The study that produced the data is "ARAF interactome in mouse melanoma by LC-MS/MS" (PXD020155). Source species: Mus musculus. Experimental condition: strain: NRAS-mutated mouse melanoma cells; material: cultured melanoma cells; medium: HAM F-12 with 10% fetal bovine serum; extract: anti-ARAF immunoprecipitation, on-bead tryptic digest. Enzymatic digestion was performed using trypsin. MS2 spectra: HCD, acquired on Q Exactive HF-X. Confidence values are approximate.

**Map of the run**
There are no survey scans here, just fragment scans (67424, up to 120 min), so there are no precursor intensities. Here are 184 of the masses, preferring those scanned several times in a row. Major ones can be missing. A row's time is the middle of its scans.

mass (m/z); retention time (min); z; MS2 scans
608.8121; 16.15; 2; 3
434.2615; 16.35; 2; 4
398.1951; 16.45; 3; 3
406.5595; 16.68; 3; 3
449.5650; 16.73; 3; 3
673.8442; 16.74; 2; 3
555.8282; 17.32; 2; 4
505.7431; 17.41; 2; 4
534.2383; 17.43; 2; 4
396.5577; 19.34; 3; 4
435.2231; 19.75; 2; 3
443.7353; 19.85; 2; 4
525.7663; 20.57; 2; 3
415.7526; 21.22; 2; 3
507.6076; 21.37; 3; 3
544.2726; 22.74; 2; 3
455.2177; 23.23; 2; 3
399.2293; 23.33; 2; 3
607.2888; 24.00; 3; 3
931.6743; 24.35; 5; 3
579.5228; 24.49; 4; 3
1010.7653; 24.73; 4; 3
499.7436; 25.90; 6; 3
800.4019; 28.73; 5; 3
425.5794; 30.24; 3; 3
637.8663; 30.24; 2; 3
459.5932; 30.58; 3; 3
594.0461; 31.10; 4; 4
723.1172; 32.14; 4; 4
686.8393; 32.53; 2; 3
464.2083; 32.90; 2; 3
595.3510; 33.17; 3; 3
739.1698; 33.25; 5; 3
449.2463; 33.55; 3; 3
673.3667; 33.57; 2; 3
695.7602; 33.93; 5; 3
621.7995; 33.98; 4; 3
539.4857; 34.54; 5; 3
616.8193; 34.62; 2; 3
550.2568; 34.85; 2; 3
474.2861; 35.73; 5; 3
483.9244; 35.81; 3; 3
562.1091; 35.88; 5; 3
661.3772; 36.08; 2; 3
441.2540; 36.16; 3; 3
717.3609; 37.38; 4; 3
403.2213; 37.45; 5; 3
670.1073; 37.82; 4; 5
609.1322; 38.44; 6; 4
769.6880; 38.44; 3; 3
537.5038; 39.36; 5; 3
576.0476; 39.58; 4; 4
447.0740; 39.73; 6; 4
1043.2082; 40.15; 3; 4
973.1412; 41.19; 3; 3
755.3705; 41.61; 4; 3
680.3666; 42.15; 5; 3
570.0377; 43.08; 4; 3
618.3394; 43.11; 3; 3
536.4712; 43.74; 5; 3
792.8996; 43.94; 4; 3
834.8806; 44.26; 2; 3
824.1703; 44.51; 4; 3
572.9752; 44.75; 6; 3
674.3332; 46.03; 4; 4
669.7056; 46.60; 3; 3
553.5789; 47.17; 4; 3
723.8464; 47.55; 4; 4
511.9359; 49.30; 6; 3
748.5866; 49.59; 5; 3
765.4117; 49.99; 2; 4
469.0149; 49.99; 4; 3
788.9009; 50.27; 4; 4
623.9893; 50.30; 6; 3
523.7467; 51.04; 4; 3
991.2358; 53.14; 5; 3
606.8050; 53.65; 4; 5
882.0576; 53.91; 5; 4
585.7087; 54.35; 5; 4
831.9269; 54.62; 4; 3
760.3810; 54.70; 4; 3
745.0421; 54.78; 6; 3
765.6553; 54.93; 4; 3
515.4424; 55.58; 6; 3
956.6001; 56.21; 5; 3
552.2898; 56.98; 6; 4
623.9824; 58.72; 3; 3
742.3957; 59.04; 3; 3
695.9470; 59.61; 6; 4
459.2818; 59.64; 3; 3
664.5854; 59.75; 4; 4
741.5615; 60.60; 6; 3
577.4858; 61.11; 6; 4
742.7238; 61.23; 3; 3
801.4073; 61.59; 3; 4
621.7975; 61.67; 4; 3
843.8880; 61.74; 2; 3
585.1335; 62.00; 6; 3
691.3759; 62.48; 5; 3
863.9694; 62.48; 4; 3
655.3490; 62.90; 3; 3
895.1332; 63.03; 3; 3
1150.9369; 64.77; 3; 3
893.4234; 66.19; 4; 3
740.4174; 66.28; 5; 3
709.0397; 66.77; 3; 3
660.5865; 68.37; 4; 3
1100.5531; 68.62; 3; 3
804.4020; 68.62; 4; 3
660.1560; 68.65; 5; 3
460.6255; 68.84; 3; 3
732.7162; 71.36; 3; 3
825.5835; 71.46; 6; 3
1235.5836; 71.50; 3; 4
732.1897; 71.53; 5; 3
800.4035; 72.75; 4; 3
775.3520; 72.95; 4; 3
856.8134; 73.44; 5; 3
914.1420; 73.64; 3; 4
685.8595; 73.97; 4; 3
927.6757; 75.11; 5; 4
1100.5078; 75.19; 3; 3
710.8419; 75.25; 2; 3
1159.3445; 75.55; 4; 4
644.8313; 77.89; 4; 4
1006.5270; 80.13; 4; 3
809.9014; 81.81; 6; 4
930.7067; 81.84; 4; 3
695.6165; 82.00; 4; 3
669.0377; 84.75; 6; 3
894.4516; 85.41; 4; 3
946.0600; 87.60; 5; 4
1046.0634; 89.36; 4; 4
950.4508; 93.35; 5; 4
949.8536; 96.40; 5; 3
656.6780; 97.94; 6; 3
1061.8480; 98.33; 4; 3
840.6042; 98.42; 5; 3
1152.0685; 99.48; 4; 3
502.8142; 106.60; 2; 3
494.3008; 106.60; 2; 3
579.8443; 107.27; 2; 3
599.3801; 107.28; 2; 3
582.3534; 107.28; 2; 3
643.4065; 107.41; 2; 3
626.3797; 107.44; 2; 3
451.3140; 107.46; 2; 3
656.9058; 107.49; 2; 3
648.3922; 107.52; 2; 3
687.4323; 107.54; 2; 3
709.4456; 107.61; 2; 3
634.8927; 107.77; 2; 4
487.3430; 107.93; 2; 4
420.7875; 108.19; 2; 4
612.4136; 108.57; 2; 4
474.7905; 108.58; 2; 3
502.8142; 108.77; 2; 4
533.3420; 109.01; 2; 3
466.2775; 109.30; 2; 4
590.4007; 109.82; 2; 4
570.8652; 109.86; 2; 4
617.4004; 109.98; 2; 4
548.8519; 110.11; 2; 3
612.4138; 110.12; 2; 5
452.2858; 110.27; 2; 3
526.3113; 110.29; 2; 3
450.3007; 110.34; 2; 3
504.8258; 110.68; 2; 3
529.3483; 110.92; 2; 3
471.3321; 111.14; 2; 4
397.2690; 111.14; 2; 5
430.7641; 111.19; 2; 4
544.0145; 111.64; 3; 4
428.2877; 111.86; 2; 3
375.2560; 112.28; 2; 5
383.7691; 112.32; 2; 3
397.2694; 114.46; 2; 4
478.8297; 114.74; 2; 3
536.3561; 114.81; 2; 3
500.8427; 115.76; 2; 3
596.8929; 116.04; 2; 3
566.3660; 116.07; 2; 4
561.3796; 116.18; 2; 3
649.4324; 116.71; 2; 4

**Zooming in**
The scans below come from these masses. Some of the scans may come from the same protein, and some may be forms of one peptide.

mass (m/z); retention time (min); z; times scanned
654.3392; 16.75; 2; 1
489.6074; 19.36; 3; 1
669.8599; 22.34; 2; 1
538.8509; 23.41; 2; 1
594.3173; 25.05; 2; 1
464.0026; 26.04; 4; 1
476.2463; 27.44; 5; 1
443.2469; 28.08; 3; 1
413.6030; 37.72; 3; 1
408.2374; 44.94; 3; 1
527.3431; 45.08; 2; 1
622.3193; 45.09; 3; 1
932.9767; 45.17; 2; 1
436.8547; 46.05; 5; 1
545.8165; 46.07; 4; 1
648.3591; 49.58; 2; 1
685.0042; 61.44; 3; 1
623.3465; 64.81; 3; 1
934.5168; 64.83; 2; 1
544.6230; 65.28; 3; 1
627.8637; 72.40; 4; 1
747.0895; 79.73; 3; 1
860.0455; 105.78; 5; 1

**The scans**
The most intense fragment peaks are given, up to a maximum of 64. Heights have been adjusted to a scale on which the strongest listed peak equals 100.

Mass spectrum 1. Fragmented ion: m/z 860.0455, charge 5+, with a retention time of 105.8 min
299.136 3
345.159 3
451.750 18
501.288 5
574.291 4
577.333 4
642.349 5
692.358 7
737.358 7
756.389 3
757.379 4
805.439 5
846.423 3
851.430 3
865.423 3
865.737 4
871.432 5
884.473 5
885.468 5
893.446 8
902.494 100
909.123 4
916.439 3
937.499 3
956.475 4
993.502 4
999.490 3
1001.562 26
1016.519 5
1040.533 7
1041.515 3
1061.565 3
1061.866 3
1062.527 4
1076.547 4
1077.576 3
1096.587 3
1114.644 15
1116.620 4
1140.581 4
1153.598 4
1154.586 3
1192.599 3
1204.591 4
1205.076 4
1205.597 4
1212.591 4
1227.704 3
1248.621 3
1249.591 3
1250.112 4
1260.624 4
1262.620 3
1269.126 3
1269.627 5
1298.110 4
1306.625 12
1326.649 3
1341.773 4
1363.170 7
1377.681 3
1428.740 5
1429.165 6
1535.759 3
Candidate: STQQELVQHEESTVFSQAIHFANLMVNLLVPLDTSKNK
Confidence: 90%
Protein: Myotubularin-related protein 13 (Sbf2, E9PXF8)
Annotation: y8+ 902.49 | y9+ 1001.56 | y8++ 451.75 | y10+ 1114.64 | b23++ 1306.63 | b24++ 1363.17 | y6+ 692.36 | PLDTSK internal 642.35 | y9++ 501.29 | b23+++ 871.43 | y8-NH3+ 885.47 | y8-H2O+ 884.47 | y7+ 805.44 | b21-H2O++ 1205.08 | b24+++ 909.12 | y5+ 577.33 | y12+ 1341.77 | b23-NH3++ 1298.11 | MVN internal 345.16 | b22++ 1249.59 | y19++ 1077.58 | b3-H2O+ 299.14

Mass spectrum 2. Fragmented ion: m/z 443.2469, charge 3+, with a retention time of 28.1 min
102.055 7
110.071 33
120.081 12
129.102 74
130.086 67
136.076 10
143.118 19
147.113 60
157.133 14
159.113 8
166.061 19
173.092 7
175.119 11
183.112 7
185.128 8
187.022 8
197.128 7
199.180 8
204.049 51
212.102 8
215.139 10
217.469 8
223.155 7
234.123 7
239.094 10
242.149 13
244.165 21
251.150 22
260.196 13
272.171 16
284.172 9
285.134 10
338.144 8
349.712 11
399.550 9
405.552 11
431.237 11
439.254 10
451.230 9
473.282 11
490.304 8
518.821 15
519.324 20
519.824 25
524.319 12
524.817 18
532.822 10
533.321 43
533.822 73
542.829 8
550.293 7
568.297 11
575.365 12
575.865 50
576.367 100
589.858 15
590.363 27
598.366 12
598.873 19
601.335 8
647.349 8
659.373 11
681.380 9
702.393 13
Candidate: IHAEPVIHFHK
Confidence: 99%
Protein: Myotubularin-related protein 13 (Sbf2, E9PXF8)
Annotation: y1-H2O+ 129.10 | y1-NH3+ 130.09 | y1+ 147.11 | imm(H) 110.07 | b2+ 251.15 | imm(F) 120.08 | y3+ 431.24 | y10+++ 405.55 | y4+ 568.30 | y7++ 439.25 | y5+ 681.38 | b4+ 451.23 | y2+ 284.17 | b6+ 647.35 | HAE internal 338.14 | imm(E) 102.06 | a2+ 223.16

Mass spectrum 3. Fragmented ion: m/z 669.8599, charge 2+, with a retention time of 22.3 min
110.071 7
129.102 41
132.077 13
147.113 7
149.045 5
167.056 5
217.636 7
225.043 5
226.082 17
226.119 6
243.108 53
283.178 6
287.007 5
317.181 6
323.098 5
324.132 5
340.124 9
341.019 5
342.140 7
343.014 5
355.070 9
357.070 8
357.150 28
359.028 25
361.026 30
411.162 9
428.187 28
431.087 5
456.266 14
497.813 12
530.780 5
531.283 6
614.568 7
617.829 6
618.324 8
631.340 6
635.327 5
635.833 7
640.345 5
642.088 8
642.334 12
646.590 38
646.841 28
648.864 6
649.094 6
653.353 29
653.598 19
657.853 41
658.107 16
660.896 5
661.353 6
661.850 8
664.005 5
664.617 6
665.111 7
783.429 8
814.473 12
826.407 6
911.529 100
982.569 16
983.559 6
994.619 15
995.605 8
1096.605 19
Candidate: NQNAPPATRIEK
Confidence: 90%
Protein: Myotubularin-related protein 13 (Sbf2, E9PXF8)
Annotation: y8+ 911.53 | b2+ 243.11 | y1-H2O+ 129.10 | b4+ 428.19 | b3+ 357.15 | y10+ 1096.61 | b2-NH3+ 226.08 | y9+ 982.57 | y8++ 456.27 | y7+ 814.47 | b3-NH3+ 340.12 | b4-NH3+ 411.16 | p-NH3++ iso1 661.85 | y1+ 147.11 | p-NH3++ 661.35

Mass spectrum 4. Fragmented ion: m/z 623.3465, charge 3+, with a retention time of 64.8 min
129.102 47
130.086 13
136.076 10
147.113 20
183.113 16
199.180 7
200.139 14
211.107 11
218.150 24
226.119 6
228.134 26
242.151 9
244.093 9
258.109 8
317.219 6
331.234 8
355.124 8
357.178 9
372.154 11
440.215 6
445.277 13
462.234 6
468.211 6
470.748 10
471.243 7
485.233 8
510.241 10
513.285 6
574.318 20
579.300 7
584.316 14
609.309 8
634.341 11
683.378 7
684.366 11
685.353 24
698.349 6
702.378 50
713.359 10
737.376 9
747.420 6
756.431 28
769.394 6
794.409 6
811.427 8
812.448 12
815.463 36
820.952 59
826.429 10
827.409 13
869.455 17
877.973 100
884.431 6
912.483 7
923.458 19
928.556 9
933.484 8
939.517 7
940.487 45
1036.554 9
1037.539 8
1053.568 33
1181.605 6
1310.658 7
Candidate: INEARVQELIQENLAK
Confidence: 99%
Protein: Myotubularin-related protein 13 (Sbf2, E9PXF8)
Annotation: y15++ 877.97 | y14++ 820.95 | y6+ 702.38 | y1-H2O+ 129.10 | b8+ 940.49 | y7+ 815.46 | b9+ 1053.57 | y13++ 756.43 | b2+ 228.13 | y6-NH3+ 685.35 | y2+ 218.15 | y1+ 147.11 | y5+ 574.32 | b8-NH3+ 923.46 | y15-NH3++ 869.46 | a2+ 200.14 | b5+ 584.32 | y1-NH3+ 130.09 | y4+ 445.28 | y6-H2O+ 684.37 | b2-NH3+ 211.11 | QEN internal 372.15 | b8++ 470.75 | b3+ 357.18 | NE internal 244.09 | b9-NH3+ 1036.55 | y8+ 928.56 | IQ internal 242.15 | IQEN internal 485.23 | QE internal 258.11 | y3+ 331.23 | b6+ 683.38 | y13-H2O++ 747.42 | b7-NH3+ 794.41 | b13++ 769.39 | b8-NH3++ 462.23

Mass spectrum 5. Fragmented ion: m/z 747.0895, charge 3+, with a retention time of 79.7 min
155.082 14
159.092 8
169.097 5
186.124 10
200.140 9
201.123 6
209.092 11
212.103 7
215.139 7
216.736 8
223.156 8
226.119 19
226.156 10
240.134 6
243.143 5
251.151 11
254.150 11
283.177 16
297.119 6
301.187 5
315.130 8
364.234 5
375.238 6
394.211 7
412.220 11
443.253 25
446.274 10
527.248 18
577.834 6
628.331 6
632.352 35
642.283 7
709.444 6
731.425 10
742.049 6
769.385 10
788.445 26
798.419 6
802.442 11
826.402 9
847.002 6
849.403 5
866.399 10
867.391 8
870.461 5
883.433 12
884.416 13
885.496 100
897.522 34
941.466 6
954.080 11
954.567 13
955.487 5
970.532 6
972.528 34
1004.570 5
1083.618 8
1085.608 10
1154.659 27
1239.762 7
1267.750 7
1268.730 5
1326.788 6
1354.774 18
Candidate: GSSTLTVRPALALSPGVWASLR
Confidence: 99%
Protein: a variant or close relative of Myotubularin-related protein 13 (Sbf2, E9PXF8)
Annotation: y8+ 885.50 | y5+ 632.35 | y9+ 972.53 | y17++ 897.52 | b12+ 1154.66 | y7+ 788.45 | y8++ 443.25 | b14+ 1354.77 | PG internal 155.08 | PGV internal 254.15 | y18++ 954.08 | b8+ 802.44 | y10+ 1085.61 | y4+ 446.27 | y6+ 731.43 | imm(W) 159.09 | b4-H2O+ 315.13 | b11+ 1083.62 | b13+ 1267.75 | TL internal 215.14 | y16++ 847.00 | b12++ 577.83 | b10+ 970.53 | b7-H2O+ 628.33 | y3+ 375.24 | TV internal 201.12 | y9-NH3+ 955.49 | PA internal 169.10

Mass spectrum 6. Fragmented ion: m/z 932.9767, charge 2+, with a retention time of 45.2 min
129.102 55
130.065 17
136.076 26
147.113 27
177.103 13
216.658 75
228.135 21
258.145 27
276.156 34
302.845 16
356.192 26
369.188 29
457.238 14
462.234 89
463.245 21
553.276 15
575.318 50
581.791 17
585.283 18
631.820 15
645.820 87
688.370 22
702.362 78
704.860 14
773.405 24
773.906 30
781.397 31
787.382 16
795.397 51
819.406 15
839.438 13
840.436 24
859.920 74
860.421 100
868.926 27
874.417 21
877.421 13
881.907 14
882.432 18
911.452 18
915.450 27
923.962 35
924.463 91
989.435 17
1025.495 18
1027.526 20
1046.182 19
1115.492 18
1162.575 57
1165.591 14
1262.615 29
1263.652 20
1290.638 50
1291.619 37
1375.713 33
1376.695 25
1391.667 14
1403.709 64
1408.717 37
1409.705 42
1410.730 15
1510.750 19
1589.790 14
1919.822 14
Candidate: LNQTPERWHQLWEK
Confidence: 99%
Protein: Myotubularin-related protein 13 (Sbf2, E9PXF8)
Annotation: b13++ iso1 860.42 | p-NH3++ 924.46 | y3+ 462.23 | b10++ 645.82 | b11++ 702.36 | b13++ 859.92 | b11+ 1403.71 | b9+ 1162.58 | y1-H2O+ 129.10 | b12++ 795.40 | b10+ 1290.64 | y4+ 575.32 | y10+ 1408.72 | p-H2O++ 923.96 | y2+ 276.16 | y2-H2O+ 258.15 | y1+ 147.11 | b3+ 356.19 | y6+ 840.44 | b2+ 228.14 | b9++ 581.79 | y12++ 819.41 | y10++ 704.86 | b12+ 1589.79 | b4+ 457.24 | y8-NH3+ 1165.59 | b7+ 839.44

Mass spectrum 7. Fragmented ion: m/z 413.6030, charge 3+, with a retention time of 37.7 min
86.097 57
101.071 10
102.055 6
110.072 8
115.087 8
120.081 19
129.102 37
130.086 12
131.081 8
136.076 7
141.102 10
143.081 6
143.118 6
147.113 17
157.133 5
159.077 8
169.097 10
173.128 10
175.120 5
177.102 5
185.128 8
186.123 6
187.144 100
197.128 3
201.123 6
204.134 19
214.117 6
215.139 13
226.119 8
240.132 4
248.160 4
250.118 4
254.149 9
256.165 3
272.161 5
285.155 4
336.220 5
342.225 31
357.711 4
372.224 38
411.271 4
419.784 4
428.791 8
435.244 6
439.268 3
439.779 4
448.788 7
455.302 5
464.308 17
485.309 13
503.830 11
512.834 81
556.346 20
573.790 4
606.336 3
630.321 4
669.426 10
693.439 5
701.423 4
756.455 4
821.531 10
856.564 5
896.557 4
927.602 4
Candidate: TLPAALRALKGK
Confidence: 90%
Protein: Myotubularin-related protein 13 (Sbf2, E9PXF8)
Annotation: a2+ 187.14 | y10++ 512.83 | imm(L/I) 86.10 | y1-H2O+ 129.10 | y10+++ 342.23 | y2+ 204.13 | y9++ 464.31 | y1+ 147.11 | b2+ 215.14 | y1-NH3+ 130.09 | PA-CO internal 141.10 | PA internal 169.10 | AA-CO internal 115.09 | AL internal 185.13 | y8++ 428.79 | y2-H2O+ 186.12 | AA internal 143.08 | y8+ 856.56 | AL-CO internal 157.13 | y9+ 927.60 | PAA internal 240.13 | AAL internal 256.17 | b2-H2O+ 197.13
Another precursor seems to contribute: ASLALPQK [z=2] - b2+ 159.08 | b3+ 272.16 | y3+ 372.22 | y4+ 485.31 | y5+ 556.35 | y6+ 669.43

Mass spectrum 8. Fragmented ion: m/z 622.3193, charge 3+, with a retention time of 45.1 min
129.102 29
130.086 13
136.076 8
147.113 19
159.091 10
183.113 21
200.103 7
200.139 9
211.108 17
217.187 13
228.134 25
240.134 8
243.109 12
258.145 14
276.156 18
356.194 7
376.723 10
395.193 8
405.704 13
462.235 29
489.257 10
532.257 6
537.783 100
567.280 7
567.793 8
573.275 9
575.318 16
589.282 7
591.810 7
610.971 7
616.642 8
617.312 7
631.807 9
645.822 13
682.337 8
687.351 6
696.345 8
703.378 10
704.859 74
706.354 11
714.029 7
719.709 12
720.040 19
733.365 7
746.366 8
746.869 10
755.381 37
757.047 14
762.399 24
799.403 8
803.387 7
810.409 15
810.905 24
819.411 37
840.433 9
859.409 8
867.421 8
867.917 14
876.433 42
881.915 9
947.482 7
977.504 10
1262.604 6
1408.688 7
Same neutral mass as scan 6, at another charge and at about the same time. Shared peaks include scan 6's b10++, y1+, y2+, y3+, y4+, y6+, y10++ and y12++.
Candidate: LNQTPERWHQLWEK
Confidence: 99%
Protein: Myotubularin-related protein 13 (Sbf2, E9PXF8)
Annotation: y10++ 704.86 | y13++ 876.43 | y11++ 755.38 | y12++ 819.41 | y1-H2O+ 129.10 | y3+ 462.24 | b2+ 228.13 | y12-NH3++ 810.91 | y1+ 147.11 | y2+ 276.16 | b2-NH3+ 211.11 | y4+ 575.32 | y12-H2O++ 810.41 | y13-NH3++ 867.92 | y2-H2O+ 258.15 | y1-NH3+ 130.09 | b10++ 645.82 | NQ internal 243.11 | imm(W) 159.09 | y5+ 703.38 | y11-NH3++ 746.87 | b9-NH3++ 573.28 | a2+ 200.14 | y6+ 840.43 | y13-H2O++ 867.42 | y10-NH3++ 696.35 | p-NH3+++ 616.64 | y8++ 591.81 | b3+ 356.19

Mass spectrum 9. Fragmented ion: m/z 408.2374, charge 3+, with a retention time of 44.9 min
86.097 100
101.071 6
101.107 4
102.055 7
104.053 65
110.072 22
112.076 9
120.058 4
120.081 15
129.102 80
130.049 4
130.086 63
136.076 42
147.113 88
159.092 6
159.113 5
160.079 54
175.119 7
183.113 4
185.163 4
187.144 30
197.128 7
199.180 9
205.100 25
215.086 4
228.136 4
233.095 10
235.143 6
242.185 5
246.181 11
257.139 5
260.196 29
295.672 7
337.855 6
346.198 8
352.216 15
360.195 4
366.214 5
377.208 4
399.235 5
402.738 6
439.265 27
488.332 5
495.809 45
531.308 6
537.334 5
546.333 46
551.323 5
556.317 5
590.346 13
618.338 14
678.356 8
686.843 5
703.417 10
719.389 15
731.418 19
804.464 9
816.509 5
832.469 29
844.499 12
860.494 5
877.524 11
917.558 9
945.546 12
Candidate: MTIGRQYLLK
Confidence: 99%
Protein: Myotubularin-related protein 13 (Sbf2, E9PXF8)
Annotation: imm(L/I) 86.10 | y1+ 147.11 | y1-H2O+ 129.10 | imm(M) 104.05 | y1-NH3+ 130.09 | y9++ 546.33 | y8++ 495.81 | imm(Y) 136.08 | y3++ 187.14 | y2+ 260.20 | y7++ 439.27 | a2+ 205.10 | y7+ 877.52 | b2+ 233.10 | imm(Q) 101.07 | y2-H2O+ 242.19 | y7-NH3+ 860.49 | b2-H2O+ 215.09 | imm(K) 101.11

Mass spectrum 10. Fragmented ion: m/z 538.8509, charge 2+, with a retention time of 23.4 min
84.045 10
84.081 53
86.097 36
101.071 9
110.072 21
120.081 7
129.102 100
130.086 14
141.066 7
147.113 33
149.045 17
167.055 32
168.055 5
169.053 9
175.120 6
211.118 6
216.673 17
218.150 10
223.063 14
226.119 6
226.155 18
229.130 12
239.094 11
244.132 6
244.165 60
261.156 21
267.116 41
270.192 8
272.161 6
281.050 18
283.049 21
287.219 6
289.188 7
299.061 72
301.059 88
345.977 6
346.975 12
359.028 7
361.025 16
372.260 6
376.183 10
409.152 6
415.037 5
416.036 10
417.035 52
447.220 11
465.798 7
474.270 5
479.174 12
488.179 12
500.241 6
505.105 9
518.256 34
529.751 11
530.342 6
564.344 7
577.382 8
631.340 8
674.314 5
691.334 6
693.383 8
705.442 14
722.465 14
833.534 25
Candidate: RLPPIQKPK
Confidence: 99%
Protein: Myotubularin-related protein 13 (Sbf2, E9PXF8) (or a close relative)
Annotation: y1-H2O+ 129.10 | y2+ 244.17 | imm(K-NH3) 84.08 | imm(L/I) 86.10 | y1+ 147.11 | b7+ 833.53 | y2-H2O+ 226.16 | y1-NH3+ 130.09 | b6+ 705.44 | imm(Q-NH3) 84.05 | imm(Q) 101.07 | b5+ 577.38 | b2+ 270.19 | b8++ 465.80 | y3+ 372.26 | p-NH3++ 530.34

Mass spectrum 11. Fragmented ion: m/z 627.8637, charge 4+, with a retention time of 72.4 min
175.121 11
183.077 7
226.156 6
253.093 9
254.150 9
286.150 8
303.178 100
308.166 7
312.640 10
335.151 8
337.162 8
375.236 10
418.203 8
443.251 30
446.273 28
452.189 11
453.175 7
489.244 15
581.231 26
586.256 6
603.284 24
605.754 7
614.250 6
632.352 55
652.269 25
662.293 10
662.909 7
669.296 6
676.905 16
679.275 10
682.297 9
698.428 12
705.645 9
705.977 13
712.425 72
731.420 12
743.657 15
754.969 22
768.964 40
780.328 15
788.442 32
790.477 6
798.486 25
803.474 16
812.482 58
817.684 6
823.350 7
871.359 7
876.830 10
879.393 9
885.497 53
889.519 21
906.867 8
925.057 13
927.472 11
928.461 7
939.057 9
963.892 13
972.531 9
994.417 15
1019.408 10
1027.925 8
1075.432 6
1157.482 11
Compared with scan 5, this peptide measures about 269.18 Da heavier. Recurring here: scan 5's y3+, y4+, y5+, y6+, y7+, y8+, y8++ and y9+. Shifted by that mass, divided by the ion's charge: scan 5's b12++ to 712.43 (b14++ here).
Candidate: LRGSSTLTVRPALALSPGVWASLR
Confidence: 90%
Protein: a variant or close relative of Myotubularin-related protein 13 (Sbf2, E9PXF8)
Annotation: b14++ 712.43 | b16++ 812.48 | y5+ 632.35 | y8+ 885.50 | b15++ 768.96 | y7+ 788.44 | y8++ 443.25 | y4+ 446.27 | b18++ 889.52 | b16-H2O++ 803.47 | b13++ 676.91 | y6+ 731.42 | y1+ 175.12 | y3+ 375.24 | y9+ 972.53 | b19++ 939.06 | PGV internal 254.15 | y5-NH3++ 308.17

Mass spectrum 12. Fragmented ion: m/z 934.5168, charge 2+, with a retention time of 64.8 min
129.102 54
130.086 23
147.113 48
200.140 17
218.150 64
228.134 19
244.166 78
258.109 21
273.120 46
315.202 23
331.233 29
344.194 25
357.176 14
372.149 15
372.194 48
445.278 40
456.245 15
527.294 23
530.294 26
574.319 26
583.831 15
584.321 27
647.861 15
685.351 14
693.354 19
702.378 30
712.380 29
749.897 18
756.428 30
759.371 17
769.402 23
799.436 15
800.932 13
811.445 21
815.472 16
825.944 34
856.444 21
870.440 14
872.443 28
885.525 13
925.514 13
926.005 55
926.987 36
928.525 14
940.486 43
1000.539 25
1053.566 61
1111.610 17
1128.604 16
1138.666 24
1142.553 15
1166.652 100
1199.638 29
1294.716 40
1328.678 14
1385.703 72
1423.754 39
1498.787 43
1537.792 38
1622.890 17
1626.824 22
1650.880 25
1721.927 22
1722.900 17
Same neutral mass as scan 4, in a different charge state and at about the same time. The peaks in common include that scan's b13++, y1+, y2+, y3+, y4+, y5+, y6+ and y13++.
Candidate: INEARVQELIQENLAK
Confidence: 99%
Protein: Myotubularin-related protein 13 (Sbf2, E9PXF8)
Annotation: b10+ 1166.65 | y2+ 218.15 | b9+ 1053.57 | p-NH3++ 926.01 | y1-H2O+ 129.10 | y1+ 147.11 | b8+ 940.49 | b11+ 1294.72 | y4+ 445.28 | b12+ 1423.75 | b13+ 1537.79 | b14++ 825.94 | y13++ 756.43 | y6+ 702.38 | b12++ 712.38 | y3+ 331.23 | b5+ 584.32 | y5+ 574.32 | b14+ 1650.88 | y1-NH3+ 130.09 | b13++ 769.40 | b9++ 527.29 | b15+ 1721.93 | b7+ 811.45 | QE internal 258.11 | b2+ 228.13 | a2+ 200.14 | y14-H2O+ 1622.89 | b11++ 647.86 | b10++ 583.83 | QEN internal 372.15 | b3+ 357.18 | y6-NH3+ 685.35 | p-H2O++ 925.51

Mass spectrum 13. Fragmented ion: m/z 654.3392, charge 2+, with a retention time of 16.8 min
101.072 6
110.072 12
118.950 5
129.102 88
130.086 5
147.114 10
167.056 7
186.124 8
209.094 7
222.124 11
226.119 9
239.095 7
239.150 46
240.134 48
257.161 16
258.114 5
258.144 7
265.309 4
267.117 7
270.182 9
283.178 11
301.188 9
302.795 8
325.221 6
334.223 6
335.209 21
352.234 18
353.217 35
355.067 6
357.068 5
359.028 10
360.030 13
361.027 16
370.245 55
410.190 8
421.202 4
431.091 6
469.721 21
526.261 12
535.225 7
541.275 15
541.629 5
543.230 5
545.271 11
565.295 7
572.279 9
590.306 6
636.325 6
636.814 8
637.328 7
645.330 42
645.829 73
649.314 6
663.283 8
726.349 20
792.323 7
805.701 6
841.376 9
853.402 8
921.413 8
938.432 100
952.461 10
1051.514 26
Candidate: QKLPDGQHQEK
Confidence: 99%
Protein: Myotubularin-related protein 13 (Sbf2, E9PXF8)
Annotation: y8+ 938.43 | y1-H2O+ 129.10 | p-NH3++ 645.83 | b3+ 370.25 | b2-NH3+ 240.13 | b2-H2O+ 239.15 | p-H2O++ 645.33 | b3-NH3+ 353.22 | y9+ 1051.51 | y8++ 469.72 | y6+ 726.35 | b3-H2O+ 352.23 | b2+ 257.16 | y4+ 541.28 | imm(H) 110.07 | y9++ 526.26 | y1+ 147.11 | b10-H2O++ 572.28 | y7+ 841.38 | y8-NH3+ 921.41 | PDGQHQ internal 663.28 | b5-NH3+ 565.30 | PDGQH internal 535.23 | y2-H2O+ 258.14 | a1+ 101.07 | y10++ 590.31 | y1-NH3+ 130.09

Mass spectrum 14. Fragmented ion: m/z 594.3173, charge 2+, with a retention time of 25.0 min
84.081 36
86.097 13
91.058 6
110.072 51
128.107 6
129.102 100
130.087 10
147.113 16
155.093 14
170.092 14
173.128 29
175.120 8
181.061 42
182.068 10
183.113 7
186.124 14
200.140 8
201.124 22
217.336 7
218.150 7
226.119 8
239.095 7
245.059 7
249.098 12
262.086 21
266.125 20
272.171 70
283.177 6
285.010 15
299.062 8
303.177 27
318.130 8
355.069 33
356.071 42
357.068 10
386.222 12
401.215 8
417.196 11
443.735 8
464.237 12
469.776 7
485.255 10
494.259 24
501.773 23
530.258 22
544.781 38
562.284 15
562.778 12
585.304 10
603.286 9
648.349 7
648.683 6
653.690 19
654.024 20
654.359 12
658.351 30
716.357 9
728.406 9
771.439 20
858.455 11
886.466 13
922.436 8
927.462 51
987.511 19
Candidate: VTTDLKEEPR
Confidence: 99%
Protein: Myotubularin-related protein 13 (Sbf2, E9PXF8)
Annotation: y2+ 272.17 | y9++ 544.78 | imm(K-NH3) 84.08 | y5+ 658.35 | a2+ 173.13 | y8++ 494.26 | y4+ 530.26 | b2+ 201.12 | y6+ 771.44 | y8+ 987.51 | imm(L/I) 86.10 | y7+ 886.47 | y6++ 386.22 | b4+ 417.20 | y8-H2O++ 485.26 | TTD internal 318.13 | y1+ 175.12 | y7++ 443.74 | y3+ 401.22 | b2-H2O+ 183.11

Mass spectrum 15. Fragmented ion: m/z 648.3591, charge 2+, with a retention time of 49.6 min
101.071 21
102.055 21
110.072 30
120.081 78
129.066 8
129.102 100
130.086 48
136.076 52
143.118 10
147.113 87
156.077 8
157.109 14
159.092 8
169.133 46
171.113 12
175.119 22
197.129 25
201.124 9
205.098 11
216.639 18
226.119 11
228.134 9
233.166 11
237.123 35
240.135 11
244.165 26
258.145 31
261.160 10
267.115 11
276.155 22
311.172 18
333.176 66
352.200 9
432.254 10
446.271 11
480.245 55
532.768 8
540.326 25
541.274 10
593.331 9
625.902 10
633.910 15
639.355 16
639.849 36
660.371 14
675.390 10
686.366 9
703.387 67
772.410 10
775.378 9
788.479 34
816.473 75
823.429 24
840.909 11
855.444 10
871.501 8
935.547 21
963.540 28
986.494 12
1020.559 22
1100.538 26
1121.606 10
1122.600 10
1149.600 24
Candidate: RQAALYIFGEK
Confidence: 99%
Protein: Myotubularin-related protein 13 (Sbf2, E9PXF8)
Annotation: y1-H2O+ 129.10 | y1+ 147.11 | imm(F) 120.08 | b7+ 816.47 | b6+ 703.39 | y3+ 333.18 | y4+ 480.25 | imm(Y) 136.08 | y1-NH3+ 130.09 | p-NH3++ 639.85 | a7+ 788.48 | y2-H2O+ 258.15 | b8+ 963.54 | b5+ 540.33 | b10+ 1149.60 | y2+ 276.16 | b9+ 1020.56 | imm(Q) 101.07 | a8+ 935.55 | imm(E) 102.06 | p-H2O++ 639.36 | FG internal 205.10 | IF-CO internal 233.17 | IF internal 261.16 | a6+ 675.39 | y10-H2O+ iso1 1122.60 | y10-H2O+ 1121.61 | y5+ 593.33 | b6++ 352.20 | b6-NH3+ 686.37

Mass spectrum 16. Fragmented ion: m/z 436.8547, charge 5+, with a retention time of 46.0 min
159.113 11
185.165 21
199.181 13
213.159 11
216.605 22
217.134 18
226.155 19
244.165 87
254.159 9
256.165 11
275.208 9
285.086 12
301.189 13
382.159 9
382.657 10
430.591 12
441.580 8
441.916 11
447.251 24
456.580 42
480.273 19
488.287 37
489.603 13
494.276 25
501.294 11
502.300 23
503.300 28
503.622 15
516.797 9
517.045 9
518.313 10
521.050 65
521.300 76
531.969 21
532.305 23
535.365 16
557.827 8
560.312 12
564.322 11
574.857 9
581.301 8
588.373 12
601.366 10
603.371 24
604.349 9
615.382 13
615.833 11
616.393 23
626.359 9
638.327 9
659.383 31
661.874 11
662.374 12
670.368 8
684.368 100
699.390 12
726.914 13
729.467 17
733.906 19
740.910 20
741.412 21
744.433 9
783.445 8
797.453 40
Candidate: VPRPTEGSHLRVHILPFPK
Confidence: 90%
Protein: Myotubularin-related protein 13 (Sbf2, E9PXF8)
Annotation: y2+ 244.17 | y4+ 488.29 | b13++ 733.91 | y2-H2O+ 226.16 | b4-NH3++ 217.13 | b13+++ 489.60 | y5++ 301.19 | b11++ 615.83 | y5+ 601.37

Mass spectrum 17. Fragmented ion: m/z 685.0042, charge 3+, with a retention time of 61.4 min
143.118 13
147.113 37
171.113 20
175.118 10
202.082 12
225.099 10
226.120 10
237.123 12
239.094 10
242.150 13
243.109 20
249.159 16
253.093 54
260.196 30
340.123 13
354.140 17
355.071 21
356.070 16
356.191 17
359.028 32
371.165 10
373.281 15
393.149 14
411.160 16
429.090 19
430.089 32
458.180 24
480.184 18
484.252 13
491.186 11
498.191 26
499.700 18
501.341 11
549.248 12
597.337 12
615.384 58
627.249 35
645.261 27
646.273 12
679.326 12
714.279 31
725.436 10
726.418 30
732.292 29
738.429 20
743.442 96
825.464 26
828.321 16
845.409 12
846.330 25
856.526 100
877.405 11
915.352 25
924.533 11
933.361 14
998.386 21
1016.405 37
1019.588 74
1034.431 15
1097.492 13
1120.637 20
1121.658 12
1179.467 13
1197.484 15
Candidate: DHSASFSNSTYLQNQLLK
Confidence: 99%
Protein: Myotubularin-related protein 13 (Sbf2, E9PXF8)
Annotation: y7+ 856.53 | y6+ 743.44 | y8+ 1019.59 | y5+ 615.38 | b2+ 253.09 | b10-H2O+ 1016.41 | y1+ 147.11 | b6-H2O+ 627.25 | b7-H2O+ 714.28 | y2+ 260.20 | y6-NH3+ 726.42 | b7+ 732.29 | b6+ 645.26 | b5+ 498.19 | b8+ 846.33 | b9-H2O+ 915.35 | b9-H2O++ 458.18 | QN internal 243.11 | y9+ 1120.64 | b5-H2O+ 480.18 | LQN internal 356.19 | b8-H2O+ 828.32 | b4+ 411.16 | b10+ 1034.43 | y3+ 373.28 | b11+ 1197.48 | b4-H2O+ 393.15 | b9+ 933.36 | LQNQ internal 484.25 | b11-H2O+ 1179.47 | LQ internal 242.15 | b3+ 340.12 | p-NH3+++ 679.33 | SN internal 202.08 | y4+ 501.34 | QNQ internal 371.17 | a2+ 225.10

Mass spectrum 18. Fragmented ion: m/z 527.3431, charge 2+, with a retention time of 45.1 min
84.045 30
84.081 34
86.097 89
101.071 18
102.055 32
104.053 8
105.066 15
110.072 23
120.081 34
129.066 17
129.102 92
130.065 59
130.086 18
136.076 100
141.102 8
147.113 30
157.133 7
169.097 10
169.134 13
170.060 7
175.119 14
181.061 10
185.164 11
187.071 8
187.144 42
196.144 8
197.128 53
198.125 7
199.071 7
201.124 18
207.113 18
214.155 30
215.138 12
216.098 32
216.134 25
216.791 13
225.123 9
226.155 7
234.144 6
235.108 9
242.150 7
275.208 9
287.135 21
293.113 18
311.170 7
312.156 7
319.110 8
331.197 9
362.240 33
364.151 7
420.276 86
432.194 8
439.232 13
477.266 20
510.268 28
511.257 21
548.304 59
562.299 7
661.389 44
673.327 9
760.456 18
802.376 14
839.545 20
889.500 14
Relative to scan 7, this peptide measures about 185.12 Da lighter. The peaks in common include scan 7's b2+ and y1+. Shifted by that mass, divided by the ion's charge: that scan's y10++ to 420.28 (y8++ here).
Candidate: TLPAALRALK
Confidence: 60%
Protein: Myotubularin-related protein 13 (Sbf2, E9PXF8), if the peptide is right
Annotation: y1-H2O+ 129.10 | imm(L/I) 86.10 | y8++ 420.28 | b2-H2O+ 197.13 | a2+ 187.14 | imm(K-NH3) 84.08 | y1+ 147.11 | y8+ 839.55 | y1-NH3+ 130.09 | b2+ 215.14
Another precursor seems to contribute: QISQAYEVLADSKK [z=3] - b2+ 242.15 | y2+ 275.21 | y3+ 362.24 | y4+ 477.27 | y5+ 548.30 | y6+ 661.39 | y7+ 760.46 | y8+ 889.50

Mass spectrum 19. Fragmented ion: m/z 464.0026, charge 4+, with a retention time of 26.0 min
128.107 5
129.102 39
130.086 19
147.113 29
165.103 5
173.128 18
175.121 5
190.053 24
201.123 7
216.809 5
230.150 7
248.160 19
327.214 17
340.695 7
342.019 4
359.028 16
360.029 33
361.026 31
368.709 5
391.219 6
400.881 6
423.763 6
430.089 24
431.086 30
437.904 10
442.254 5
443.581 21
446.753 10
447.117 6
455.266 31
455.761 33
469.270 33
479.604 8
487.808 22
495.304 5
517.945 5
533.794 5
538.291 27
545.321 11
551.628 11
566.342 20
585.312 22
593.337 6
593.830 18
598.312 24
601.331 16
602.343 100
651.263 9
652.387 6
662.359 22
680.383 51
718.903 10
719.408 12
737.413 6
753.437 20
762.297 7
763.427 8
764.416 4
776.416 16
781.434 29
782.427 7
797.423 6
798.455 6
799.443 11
Against scan 14, this peptide measures about 665.36 Da heavier. Recurring here: scan 14's b2+ and y1+. Moved by the same mass, divided by the ion's charge: that scan's y6++ to 718.90 (y12++ here), y7++ to 776.42 (y13++ here).
Candidate: VTTDLKEEPRTAHSLR
Confidence: 98%
Protein: Myotubularin-related protein 13 (Sbf2, E9PXF8)
Annotation: y8++ 469.27 | y10++ 598.31 | b10++ 585.31 | y11++ 662.36 | a2+ 173.13 | y13++ 776.42 | y12++ iso1 719.41 | y14+++ 551.63 | y12++ 718.90 | y12+++ 479.60 | b2+ 201.12 | y1+ 175.12 | y13+++ 517.95 | y9++ 533.79

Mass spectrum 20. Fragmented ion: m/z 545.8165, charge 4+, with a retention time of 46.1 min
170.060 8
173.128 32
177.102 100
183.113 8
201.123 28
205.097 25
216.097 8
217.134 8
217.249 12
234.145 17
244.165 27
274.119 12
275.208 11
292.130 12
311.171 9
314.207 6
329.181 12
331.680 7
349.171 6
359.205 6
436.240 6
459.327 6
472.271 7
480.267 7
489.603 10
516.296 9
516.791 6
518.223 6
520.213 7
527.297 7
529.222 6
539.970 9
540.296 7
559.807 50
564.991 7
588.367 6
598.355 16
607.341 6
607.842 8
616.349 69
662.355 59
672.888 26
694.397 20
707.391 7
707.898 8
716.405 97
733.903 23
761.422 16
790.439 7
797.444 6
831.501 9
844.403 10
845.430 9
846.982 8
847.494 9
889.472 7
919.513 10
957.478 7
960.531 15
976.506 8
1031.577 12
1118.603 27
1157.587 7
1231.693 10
The same neutral mass as scan 16, in a different charge state and at about the same time. The peaks in common include that scan's b13++, b13+++ and y2+.
Candidate: VPRPTEGSHLRVHILPFPK
Confidence: 90%
Protein: Myotubularin-related protein 13 (Sbf2, E9PXF8)
Annotation: b6-H2O+ 662.36 | y2+ 244.17 | b13++ 733.90 | y18+++ 694.40 | b17-NH3++ 960.53 | b13+++ 489.60 | b15++ 846.98 | b4-NH3++ 217.13 | b15+++ 564.99 | b14++ 790.44 | b6-H2O++ 331.68 | b14+++ 527.30
Another precursor seems to contribute: GFSLLSAEDKEALKK [z=3] - b2+ 205.10 | y2+ 275.21 | b3+ 292.13 | y4+ 459.33 | y5+ 588.37 | y9+ 1031.58 | y10+ 1118.60 | y11+ 1231.69

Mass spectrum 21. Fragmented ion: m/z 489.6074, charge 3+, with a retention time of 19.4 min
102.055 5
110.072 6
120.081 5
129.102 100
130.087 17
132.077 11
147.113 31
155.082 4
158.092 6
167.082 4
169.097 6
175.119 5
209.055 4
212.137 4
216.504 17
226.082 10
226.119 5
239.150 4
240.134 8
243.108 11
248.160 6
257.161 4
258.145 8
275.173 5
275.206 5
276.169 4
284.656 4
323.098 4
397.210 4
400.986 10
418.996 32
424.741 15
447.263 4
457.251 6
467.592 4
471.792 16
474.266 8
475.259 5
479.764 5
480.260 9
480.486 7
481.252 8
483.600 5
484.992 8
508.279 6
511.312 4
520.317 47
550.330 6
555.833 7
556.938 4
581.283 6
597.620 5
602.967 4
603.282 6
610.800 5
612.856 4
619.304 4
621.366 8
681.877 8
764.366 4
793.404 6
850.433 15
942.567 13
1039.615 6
Relative to scan 3, this peptide measures about 128.10 Da heavier. Recurring here: that scan's b2+ and y1+. Moved by the same mass, divided by the ion's charge: that scan's y7+ to 942.57 (y8+ here), y8+ to 1039.62 (y9+ here), y8++ to 520.32 (y9++ here).
Candidate: NQNAPPATRIEKK
Confidence: 99%
Protein: Myotubularin-related protein 13 (Sbf2, E9PXF8)
Annotation: y1-H2O+ 129.10 | y9++ 520.32 | y1+ 147.11 | y1-NH3+ 130.09 | y8++ 471.79 | y8+ 942.57 | b2+ 243.11 | b2-NH3+ 226.08 | y10++ 555.83 | y9+ 1039.62 | y2+ 275.21 | p-H2O+++ 483.60 | imm(E) 102.06 | y11++ 612.86 | y9-H2O++ 511.31

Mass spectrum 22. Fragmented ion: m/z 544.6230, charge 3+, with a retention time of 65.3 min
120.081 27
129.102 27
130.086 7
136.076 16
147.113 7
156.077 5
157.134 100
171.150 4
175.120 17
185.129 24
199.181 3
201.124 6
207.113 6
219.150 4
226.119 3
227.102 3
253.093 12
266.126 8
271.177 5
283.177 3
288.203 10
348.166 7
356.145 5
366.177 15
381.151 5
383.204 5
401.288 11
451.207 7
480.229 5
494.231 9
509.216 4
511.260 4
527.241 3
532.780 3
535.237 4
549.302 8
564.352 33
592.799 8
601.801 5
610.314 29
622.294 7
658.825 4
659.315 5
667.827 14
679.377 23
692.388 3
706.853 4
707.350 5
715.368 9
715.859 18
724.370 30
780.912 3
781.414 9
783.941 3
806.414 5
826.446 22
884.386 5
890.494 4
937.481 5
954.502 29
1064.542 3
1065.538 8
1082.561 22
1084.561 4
Candidate: AILDHQQFDYIIR
Confidence: 99%
Protein: Myotubularin-related protein 13 (Sbf2, E9PXF8)
Annotation: a2+ 157.13 | y4+ 564.35 | y11++ 724.37 | y7+ 954.50 | y9++ 610.31 | imm(F) 120.08 | b2+ 185.13 | y5+ 679.38 | y8+ 1082.56 | y6+ 826.45 | y11-NH3++ 715.86 | y1+ 175.12 | imm(Y) 136.08 | LDH internal 366.18 | y10++ 667.83 | DH internal 253.09 | y3+ 401.29 | y2+ 288.20 | y11-H2O++ 715.37 | y8-NH3+ 1065.54 | HQ internal 266.13 | y9-NH3++ 601.80 | y10-NH3++ 659.32 | y2-NH3+ 271.18 | DHQ internal 381.15 | b7+ 806.41 | y7-NH3+ 937.48 | y10-H2O++ 658.83 | y12++ 780.91 | y8-H2O++ 532.78

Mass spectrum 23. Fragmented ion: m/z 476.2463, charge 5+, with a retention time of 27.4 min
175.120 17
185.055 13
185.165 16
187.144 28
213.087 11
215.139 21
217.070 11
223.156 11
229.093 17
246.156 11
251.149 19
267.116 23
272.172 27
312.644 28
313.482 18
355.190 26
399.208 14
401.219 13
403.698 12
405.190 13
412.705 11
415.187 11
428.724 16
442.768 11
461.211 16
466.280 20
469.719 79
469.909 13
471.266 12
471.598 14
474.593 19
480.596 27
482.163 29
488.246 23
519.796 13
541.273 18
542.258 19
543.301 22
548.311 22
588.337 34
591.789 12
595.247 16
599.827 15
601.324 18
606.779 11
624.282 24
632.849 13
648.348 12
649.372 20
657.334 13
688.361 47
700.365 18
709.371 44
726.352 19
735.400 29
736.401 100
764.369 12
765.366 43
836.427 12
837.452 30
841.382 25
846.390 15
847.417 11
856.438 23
Relative to scan 13, the neutral mass is about 1069.53 Da heavier. Shared peaks include scan 13's y4+, y6+, y7+ and y8++.
Candidate: DDNHIPHLKQKLPDGQHQEK
Confidence: 90%
Protein: Myotubularin-related protein 13 (Sbf2, E9PXF8)
Annotation: y8++ 469.72 | b4+ 482.16 | b12+++ 480.60 | y7+ 841.38 | y6+ 726.35 | y8+++ 313.48 | y4+ 541.27 | y8-NH3++ 461.21 | b5+ 595.25 | b7++ 415.19

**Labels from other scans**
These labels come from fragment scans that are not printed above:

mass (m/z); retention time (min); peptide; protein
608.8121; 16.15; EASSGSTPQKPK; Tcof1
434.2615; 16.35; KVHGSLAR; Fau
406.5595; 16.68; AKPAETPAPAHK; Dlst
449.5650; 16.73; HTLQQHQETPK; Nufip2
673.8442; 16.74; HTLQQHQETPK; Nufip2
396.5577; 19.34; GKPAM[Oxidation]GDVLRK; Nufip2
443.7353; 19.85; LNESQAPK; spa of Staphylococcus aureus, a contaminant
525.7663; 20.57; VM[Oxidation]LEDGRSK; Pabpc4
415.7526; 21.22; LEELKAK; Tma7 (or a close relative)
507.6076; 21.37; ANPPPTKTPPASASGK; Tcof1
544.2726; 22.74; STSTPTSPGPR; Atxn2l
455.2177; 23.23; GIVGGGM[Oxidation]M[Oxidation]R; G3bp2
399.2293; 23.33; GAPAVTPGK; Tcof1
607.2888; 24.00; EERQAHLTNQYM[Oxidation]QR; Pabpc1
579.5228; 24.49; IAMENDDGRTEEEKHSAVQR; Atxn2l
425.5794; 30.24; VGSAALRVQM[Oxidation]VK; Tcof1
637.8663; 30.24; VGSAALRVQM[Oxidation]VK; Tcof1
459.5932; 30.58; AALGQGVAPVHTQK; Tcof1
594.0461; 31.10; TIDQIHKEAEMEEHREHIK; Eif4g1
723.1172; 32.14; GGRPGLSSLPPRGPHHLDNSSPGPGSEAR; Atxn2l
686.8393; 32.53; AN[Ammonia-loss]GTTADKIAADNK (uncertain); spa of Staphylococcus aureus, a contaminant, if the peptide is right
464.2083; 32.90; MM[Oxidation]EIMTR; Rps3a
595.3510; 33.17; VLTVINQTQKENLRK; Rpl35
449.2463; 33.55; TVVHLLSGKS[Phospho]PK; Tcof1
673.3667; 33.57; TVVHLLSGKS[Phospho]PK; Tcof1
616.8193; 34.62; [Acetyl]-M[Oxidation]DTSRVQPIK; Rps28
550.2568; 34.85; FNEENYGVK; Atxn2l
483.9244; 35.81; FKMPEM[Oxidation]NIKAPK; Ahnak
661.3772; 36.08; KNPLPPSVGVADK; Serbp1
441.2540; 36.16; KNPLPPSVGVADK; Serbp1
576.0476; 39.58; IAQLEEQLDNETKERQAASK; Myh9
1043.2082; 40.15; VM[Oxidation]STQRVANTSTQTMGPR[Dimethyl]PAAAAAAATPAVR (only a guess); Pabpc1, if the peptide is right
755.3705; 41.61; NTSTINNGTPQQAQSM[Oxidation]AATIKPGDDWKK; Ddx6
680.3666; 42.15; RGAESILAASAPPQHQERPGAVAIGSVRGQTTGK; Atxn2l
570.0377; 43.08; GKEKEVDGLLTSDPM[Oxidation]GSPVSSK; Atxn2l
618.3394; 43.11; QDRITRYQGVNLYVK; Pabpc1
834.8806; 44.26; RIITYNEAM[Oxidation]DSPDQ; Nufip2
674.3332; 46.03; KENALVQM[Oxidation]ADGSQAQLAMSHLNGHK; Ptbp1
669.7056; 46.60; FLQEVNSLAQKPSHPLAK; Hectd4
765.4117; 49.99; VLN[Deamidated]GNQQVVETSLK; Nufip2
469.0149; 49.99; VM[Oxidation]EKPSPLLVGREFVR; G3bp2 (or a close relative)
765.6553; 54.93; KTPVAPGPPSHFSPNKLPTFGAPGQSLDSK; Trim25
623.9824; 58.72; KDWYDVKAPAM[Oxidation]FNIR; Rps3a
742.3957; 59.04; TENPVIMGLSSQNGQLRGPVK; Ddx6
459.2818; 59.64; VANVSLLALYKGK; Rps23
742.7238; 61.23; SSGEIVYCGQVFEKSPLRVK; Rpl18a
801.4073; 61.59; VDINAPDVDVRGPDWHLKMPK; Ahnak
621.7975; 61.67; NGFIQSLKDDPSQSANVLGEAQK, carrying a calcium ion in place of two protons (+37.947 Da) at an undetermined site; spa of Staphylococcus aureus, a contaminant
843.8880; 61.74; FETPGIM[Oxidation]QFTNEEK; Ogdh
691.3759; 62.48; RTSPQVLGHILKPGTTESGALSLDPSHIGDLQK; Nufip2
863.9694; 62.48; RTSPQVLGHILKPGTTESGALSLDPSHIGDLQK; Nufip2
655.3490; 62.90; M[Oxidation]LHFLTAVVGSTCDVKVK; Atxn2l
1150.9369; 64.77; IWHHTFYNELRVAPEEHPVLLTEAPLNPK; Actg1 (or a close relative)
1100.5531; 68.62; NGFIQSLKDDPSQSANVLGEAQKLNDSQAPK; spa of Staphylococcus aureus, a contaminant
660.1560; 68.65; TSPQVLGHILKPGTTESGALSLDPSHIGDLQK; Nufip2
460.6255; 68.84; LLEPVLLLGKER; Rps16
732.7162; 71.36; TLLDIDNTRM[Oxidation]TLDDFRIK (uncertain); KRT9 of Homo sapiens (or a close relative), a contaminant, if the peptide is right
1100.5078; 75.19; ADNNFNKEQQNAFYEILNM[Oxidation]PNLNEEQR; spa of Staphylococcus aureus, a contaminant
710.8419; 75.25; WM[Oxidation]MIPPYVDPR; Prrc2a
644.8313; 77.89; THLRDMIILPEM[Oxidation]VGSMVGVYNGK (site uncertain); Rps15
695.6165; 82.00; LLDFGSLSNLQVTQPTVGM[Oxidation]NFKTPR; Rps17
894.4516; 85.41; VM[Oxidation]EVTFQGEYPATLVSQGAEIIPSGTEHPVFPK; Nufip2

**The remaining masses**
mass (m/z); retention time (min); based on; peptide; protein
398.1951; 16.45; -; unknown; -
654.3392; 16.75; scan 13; QKLPDGQHQEK; Sbf2
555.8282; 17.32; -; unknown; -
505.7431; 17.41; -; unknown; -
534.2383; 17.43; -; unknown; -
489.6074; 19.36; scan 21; NQNAPPATRIEKK; Sbf2
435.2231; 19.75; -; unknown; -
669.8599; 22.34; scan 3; NQNAPPATRIEK; Sbf2
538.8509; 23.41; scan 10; RLPPIQKPK; Sbf2 (or a close relative)
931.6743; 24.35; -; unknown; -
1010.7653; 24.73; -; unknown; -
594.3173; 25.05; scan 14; VTTDLKEEPR; Sbf2
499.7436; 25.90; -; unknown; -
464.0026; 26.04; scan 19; VTTDLKEEPRTAHSLR; Sbf2
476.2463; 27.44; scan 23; DDNHIPHLKQKLPDGQHQEK; Sbf2
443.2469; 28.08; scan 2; IHAEPVIHFHK; Sbf2
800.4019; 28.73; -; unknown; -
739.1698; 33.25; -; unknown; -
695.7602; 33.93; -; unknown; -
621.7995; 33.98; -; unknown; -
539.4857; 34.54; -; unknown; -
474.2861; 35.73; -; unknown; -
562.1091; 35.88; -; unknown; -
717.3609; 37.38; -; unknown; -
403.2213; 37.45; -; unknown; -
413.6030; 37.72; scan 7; TLPAALRALKGK; Sbf2
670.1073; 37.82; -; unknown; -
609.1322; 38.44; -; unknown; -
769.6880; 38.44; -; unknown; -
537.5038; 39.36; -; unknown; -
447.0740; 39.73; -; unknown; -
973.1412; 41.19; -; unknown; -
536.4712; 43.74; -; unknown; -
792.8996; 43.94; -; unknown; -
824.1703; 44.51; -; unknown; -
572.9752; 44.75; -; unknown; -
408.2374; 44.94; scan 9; MTIGRQYLLK; Sbf2
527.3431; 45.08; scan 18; TLPAALRALK (uncertain); Sbf2, if the peptide is right
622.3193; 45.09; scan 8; LNQTPERWHQLWEK; Sbf2
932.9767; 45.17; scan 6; LNQTPERWHQLWEK; Sbf2
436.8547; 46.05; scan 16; VPRPTEGSHLRVHILPFPK; Sbf2
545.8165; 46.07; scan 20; VPRPTEGSHLRVHILPFPK; Sbf2
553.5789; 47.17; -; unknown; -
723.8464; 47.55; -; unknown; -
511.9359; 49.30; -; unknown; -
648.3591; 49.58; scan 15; RQAALYIFGEK; Sbf2
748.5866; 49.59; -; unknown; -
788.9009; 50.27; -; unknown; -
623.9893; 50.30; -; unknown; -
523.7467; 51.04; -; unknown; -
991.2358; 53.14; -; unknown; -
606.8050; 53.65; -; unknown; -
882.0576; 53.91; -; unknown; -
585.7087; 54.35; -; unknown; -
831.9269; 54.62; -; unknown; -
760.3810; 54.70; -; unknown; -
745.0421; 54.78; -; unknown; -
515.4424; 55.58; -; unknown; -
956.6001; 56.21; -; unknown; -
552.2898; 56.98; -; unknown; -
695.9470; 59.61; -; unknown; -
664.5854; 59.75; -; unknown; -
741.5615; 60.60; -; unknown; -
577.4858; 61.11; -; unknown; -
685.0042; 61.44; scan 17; DHSASFSNSTYLQNQLLK; Sbf2
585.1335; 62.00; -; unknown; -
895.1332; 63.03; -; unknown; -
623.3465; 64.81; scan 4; INEARVQELIQENLAK; Sbf2
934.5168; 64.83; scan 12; INEARVQELIQENLAK; Sbf2
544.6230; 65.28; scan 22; AILDHQQFDYIIR; Sbf2
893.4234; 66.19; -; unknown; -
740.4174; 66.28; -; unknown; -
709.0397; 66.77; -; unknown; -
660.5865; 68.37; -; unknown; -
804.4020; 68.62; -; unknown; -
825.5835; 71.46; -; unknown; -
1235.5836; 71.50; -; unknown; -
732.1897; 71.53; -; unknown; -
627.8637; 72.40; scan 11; LRGSSTLTVRPALALSPGVWASLR; a variant or close relative of Sbf2
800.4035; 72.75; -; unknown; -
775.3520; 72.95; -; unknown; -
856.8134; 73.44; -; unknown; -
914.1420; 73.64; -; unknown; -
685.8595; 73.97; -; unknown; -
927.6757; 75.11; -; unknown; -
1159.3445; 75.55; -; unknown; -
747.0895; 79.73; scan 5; GSSTLTVRPALALSPGVWASLR; a variant or close relative of Sbf2
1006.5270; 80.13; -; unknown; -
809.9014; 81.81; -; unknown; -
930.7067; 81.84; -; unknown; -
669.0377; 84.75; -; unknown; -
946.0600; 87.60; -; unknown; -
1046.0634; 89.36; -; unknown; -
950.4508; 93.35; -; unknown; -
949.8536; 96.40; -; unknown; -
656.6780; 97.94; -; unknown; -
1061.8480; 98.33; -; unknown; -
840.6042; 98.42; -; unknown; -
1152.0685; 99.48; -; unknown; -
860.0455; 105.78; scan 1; STQQELVQHEESTVFSQAIHFANLMVNLLVPLDTSKNK; Sbf2
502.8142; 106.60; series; probably an ethoxylated polymer, one of a series with steps of C2H4O; -
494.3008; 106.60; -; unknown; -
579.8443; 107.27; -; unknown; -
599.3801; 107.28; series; probably an ethoxylated polymer, one of a series with steps of C2H4O; -
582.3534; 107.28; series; probably an ethoxylated polymer, one of a series with steps of C2H4O; -
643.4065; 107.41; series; probably an ethoxylated polymer, one of a series with steps of C2H4O; -
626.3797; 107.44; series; probably an ethoxylated polymer, one of a series with steps of C2H4O; -
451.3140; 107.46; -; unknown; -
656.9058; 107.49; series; probably an ethoxylated polymer, one of a series with steps of C2H4O; -
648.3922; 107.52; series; probably an ethoxylated polymer, one of a series with steps of C2H4O; -
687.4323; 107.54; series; probably an ethoxylated polymer, one of a series with steps of C2H4O; -
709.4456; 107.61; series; probably an ethoxylated polymer, one of a series with steps of C2H4O; -
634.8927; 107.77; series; probably an ethoxylated polymer, one of a series with steps of C2H4O; -
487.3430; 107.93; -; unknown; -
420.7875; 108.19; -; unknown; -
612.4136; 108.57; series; probably an ethoxylated polymer, one of a series with steps of C2H4O; -
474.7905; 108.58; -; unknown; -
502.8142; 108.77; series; probably an ethoxylated polymer, one of a series with steps of C2H4O; -
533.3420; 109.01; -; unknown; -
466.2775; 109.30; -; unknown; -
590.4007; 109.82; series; probably an ethoxylated polymer, one of a series with steps of C2H4O; -
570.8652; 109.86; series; probably an ethoxylated polymer, one of a series with steps of C2H4O; -
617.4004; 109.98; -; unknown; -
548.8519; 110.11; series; probably an ethoxylated polymer, one of a series with steps of C2H4O; -
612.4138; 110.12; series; probably an ethoxylated polymer, one of a series with steps of C2H4O; -
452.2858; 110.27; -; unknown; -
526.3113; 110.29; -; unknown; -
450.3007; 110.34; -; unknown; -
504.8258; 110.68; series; probably an ethoxylated polymer, one of a series with steps of C2H4O; -
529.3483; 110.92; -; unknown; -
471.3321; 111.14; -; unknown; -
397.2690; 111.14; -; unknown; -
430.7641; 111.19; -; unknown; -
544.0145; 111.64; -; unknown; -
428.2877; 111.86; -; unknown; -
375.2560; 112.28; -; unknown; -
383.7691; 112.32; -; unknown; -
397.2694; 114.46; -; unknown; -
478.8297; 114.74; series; probably an ethoxylated polymer, one of a series with steps of C2H4O; -
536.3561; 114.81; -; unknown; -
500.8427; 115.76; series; probably an ethoxylated polymer, one of a series with steps of C2H4O; -
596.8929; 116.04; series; probably an ethoxylated polymer, one of a series with steps of C2H4O; -
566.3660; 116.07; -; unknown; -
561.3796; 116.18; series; probably an ethoxylated polymer, one of a series with steps of C2H4O; -
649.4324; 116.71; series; probably an ethoxylated polymer, one of a series with steps of C2H4O; -

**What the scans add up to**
- Scans 1, 2, 3, 4, 5, 6, 7, 8, 9, 10, 11, 12, 13, 14, 15, 16, 17, 19, 20, 21, 22 and 23: 19 peptides of Myotubularin-related protein 13 (Sbf2, E9PXF8) or of its close relatives. Scan 18 may belong here too.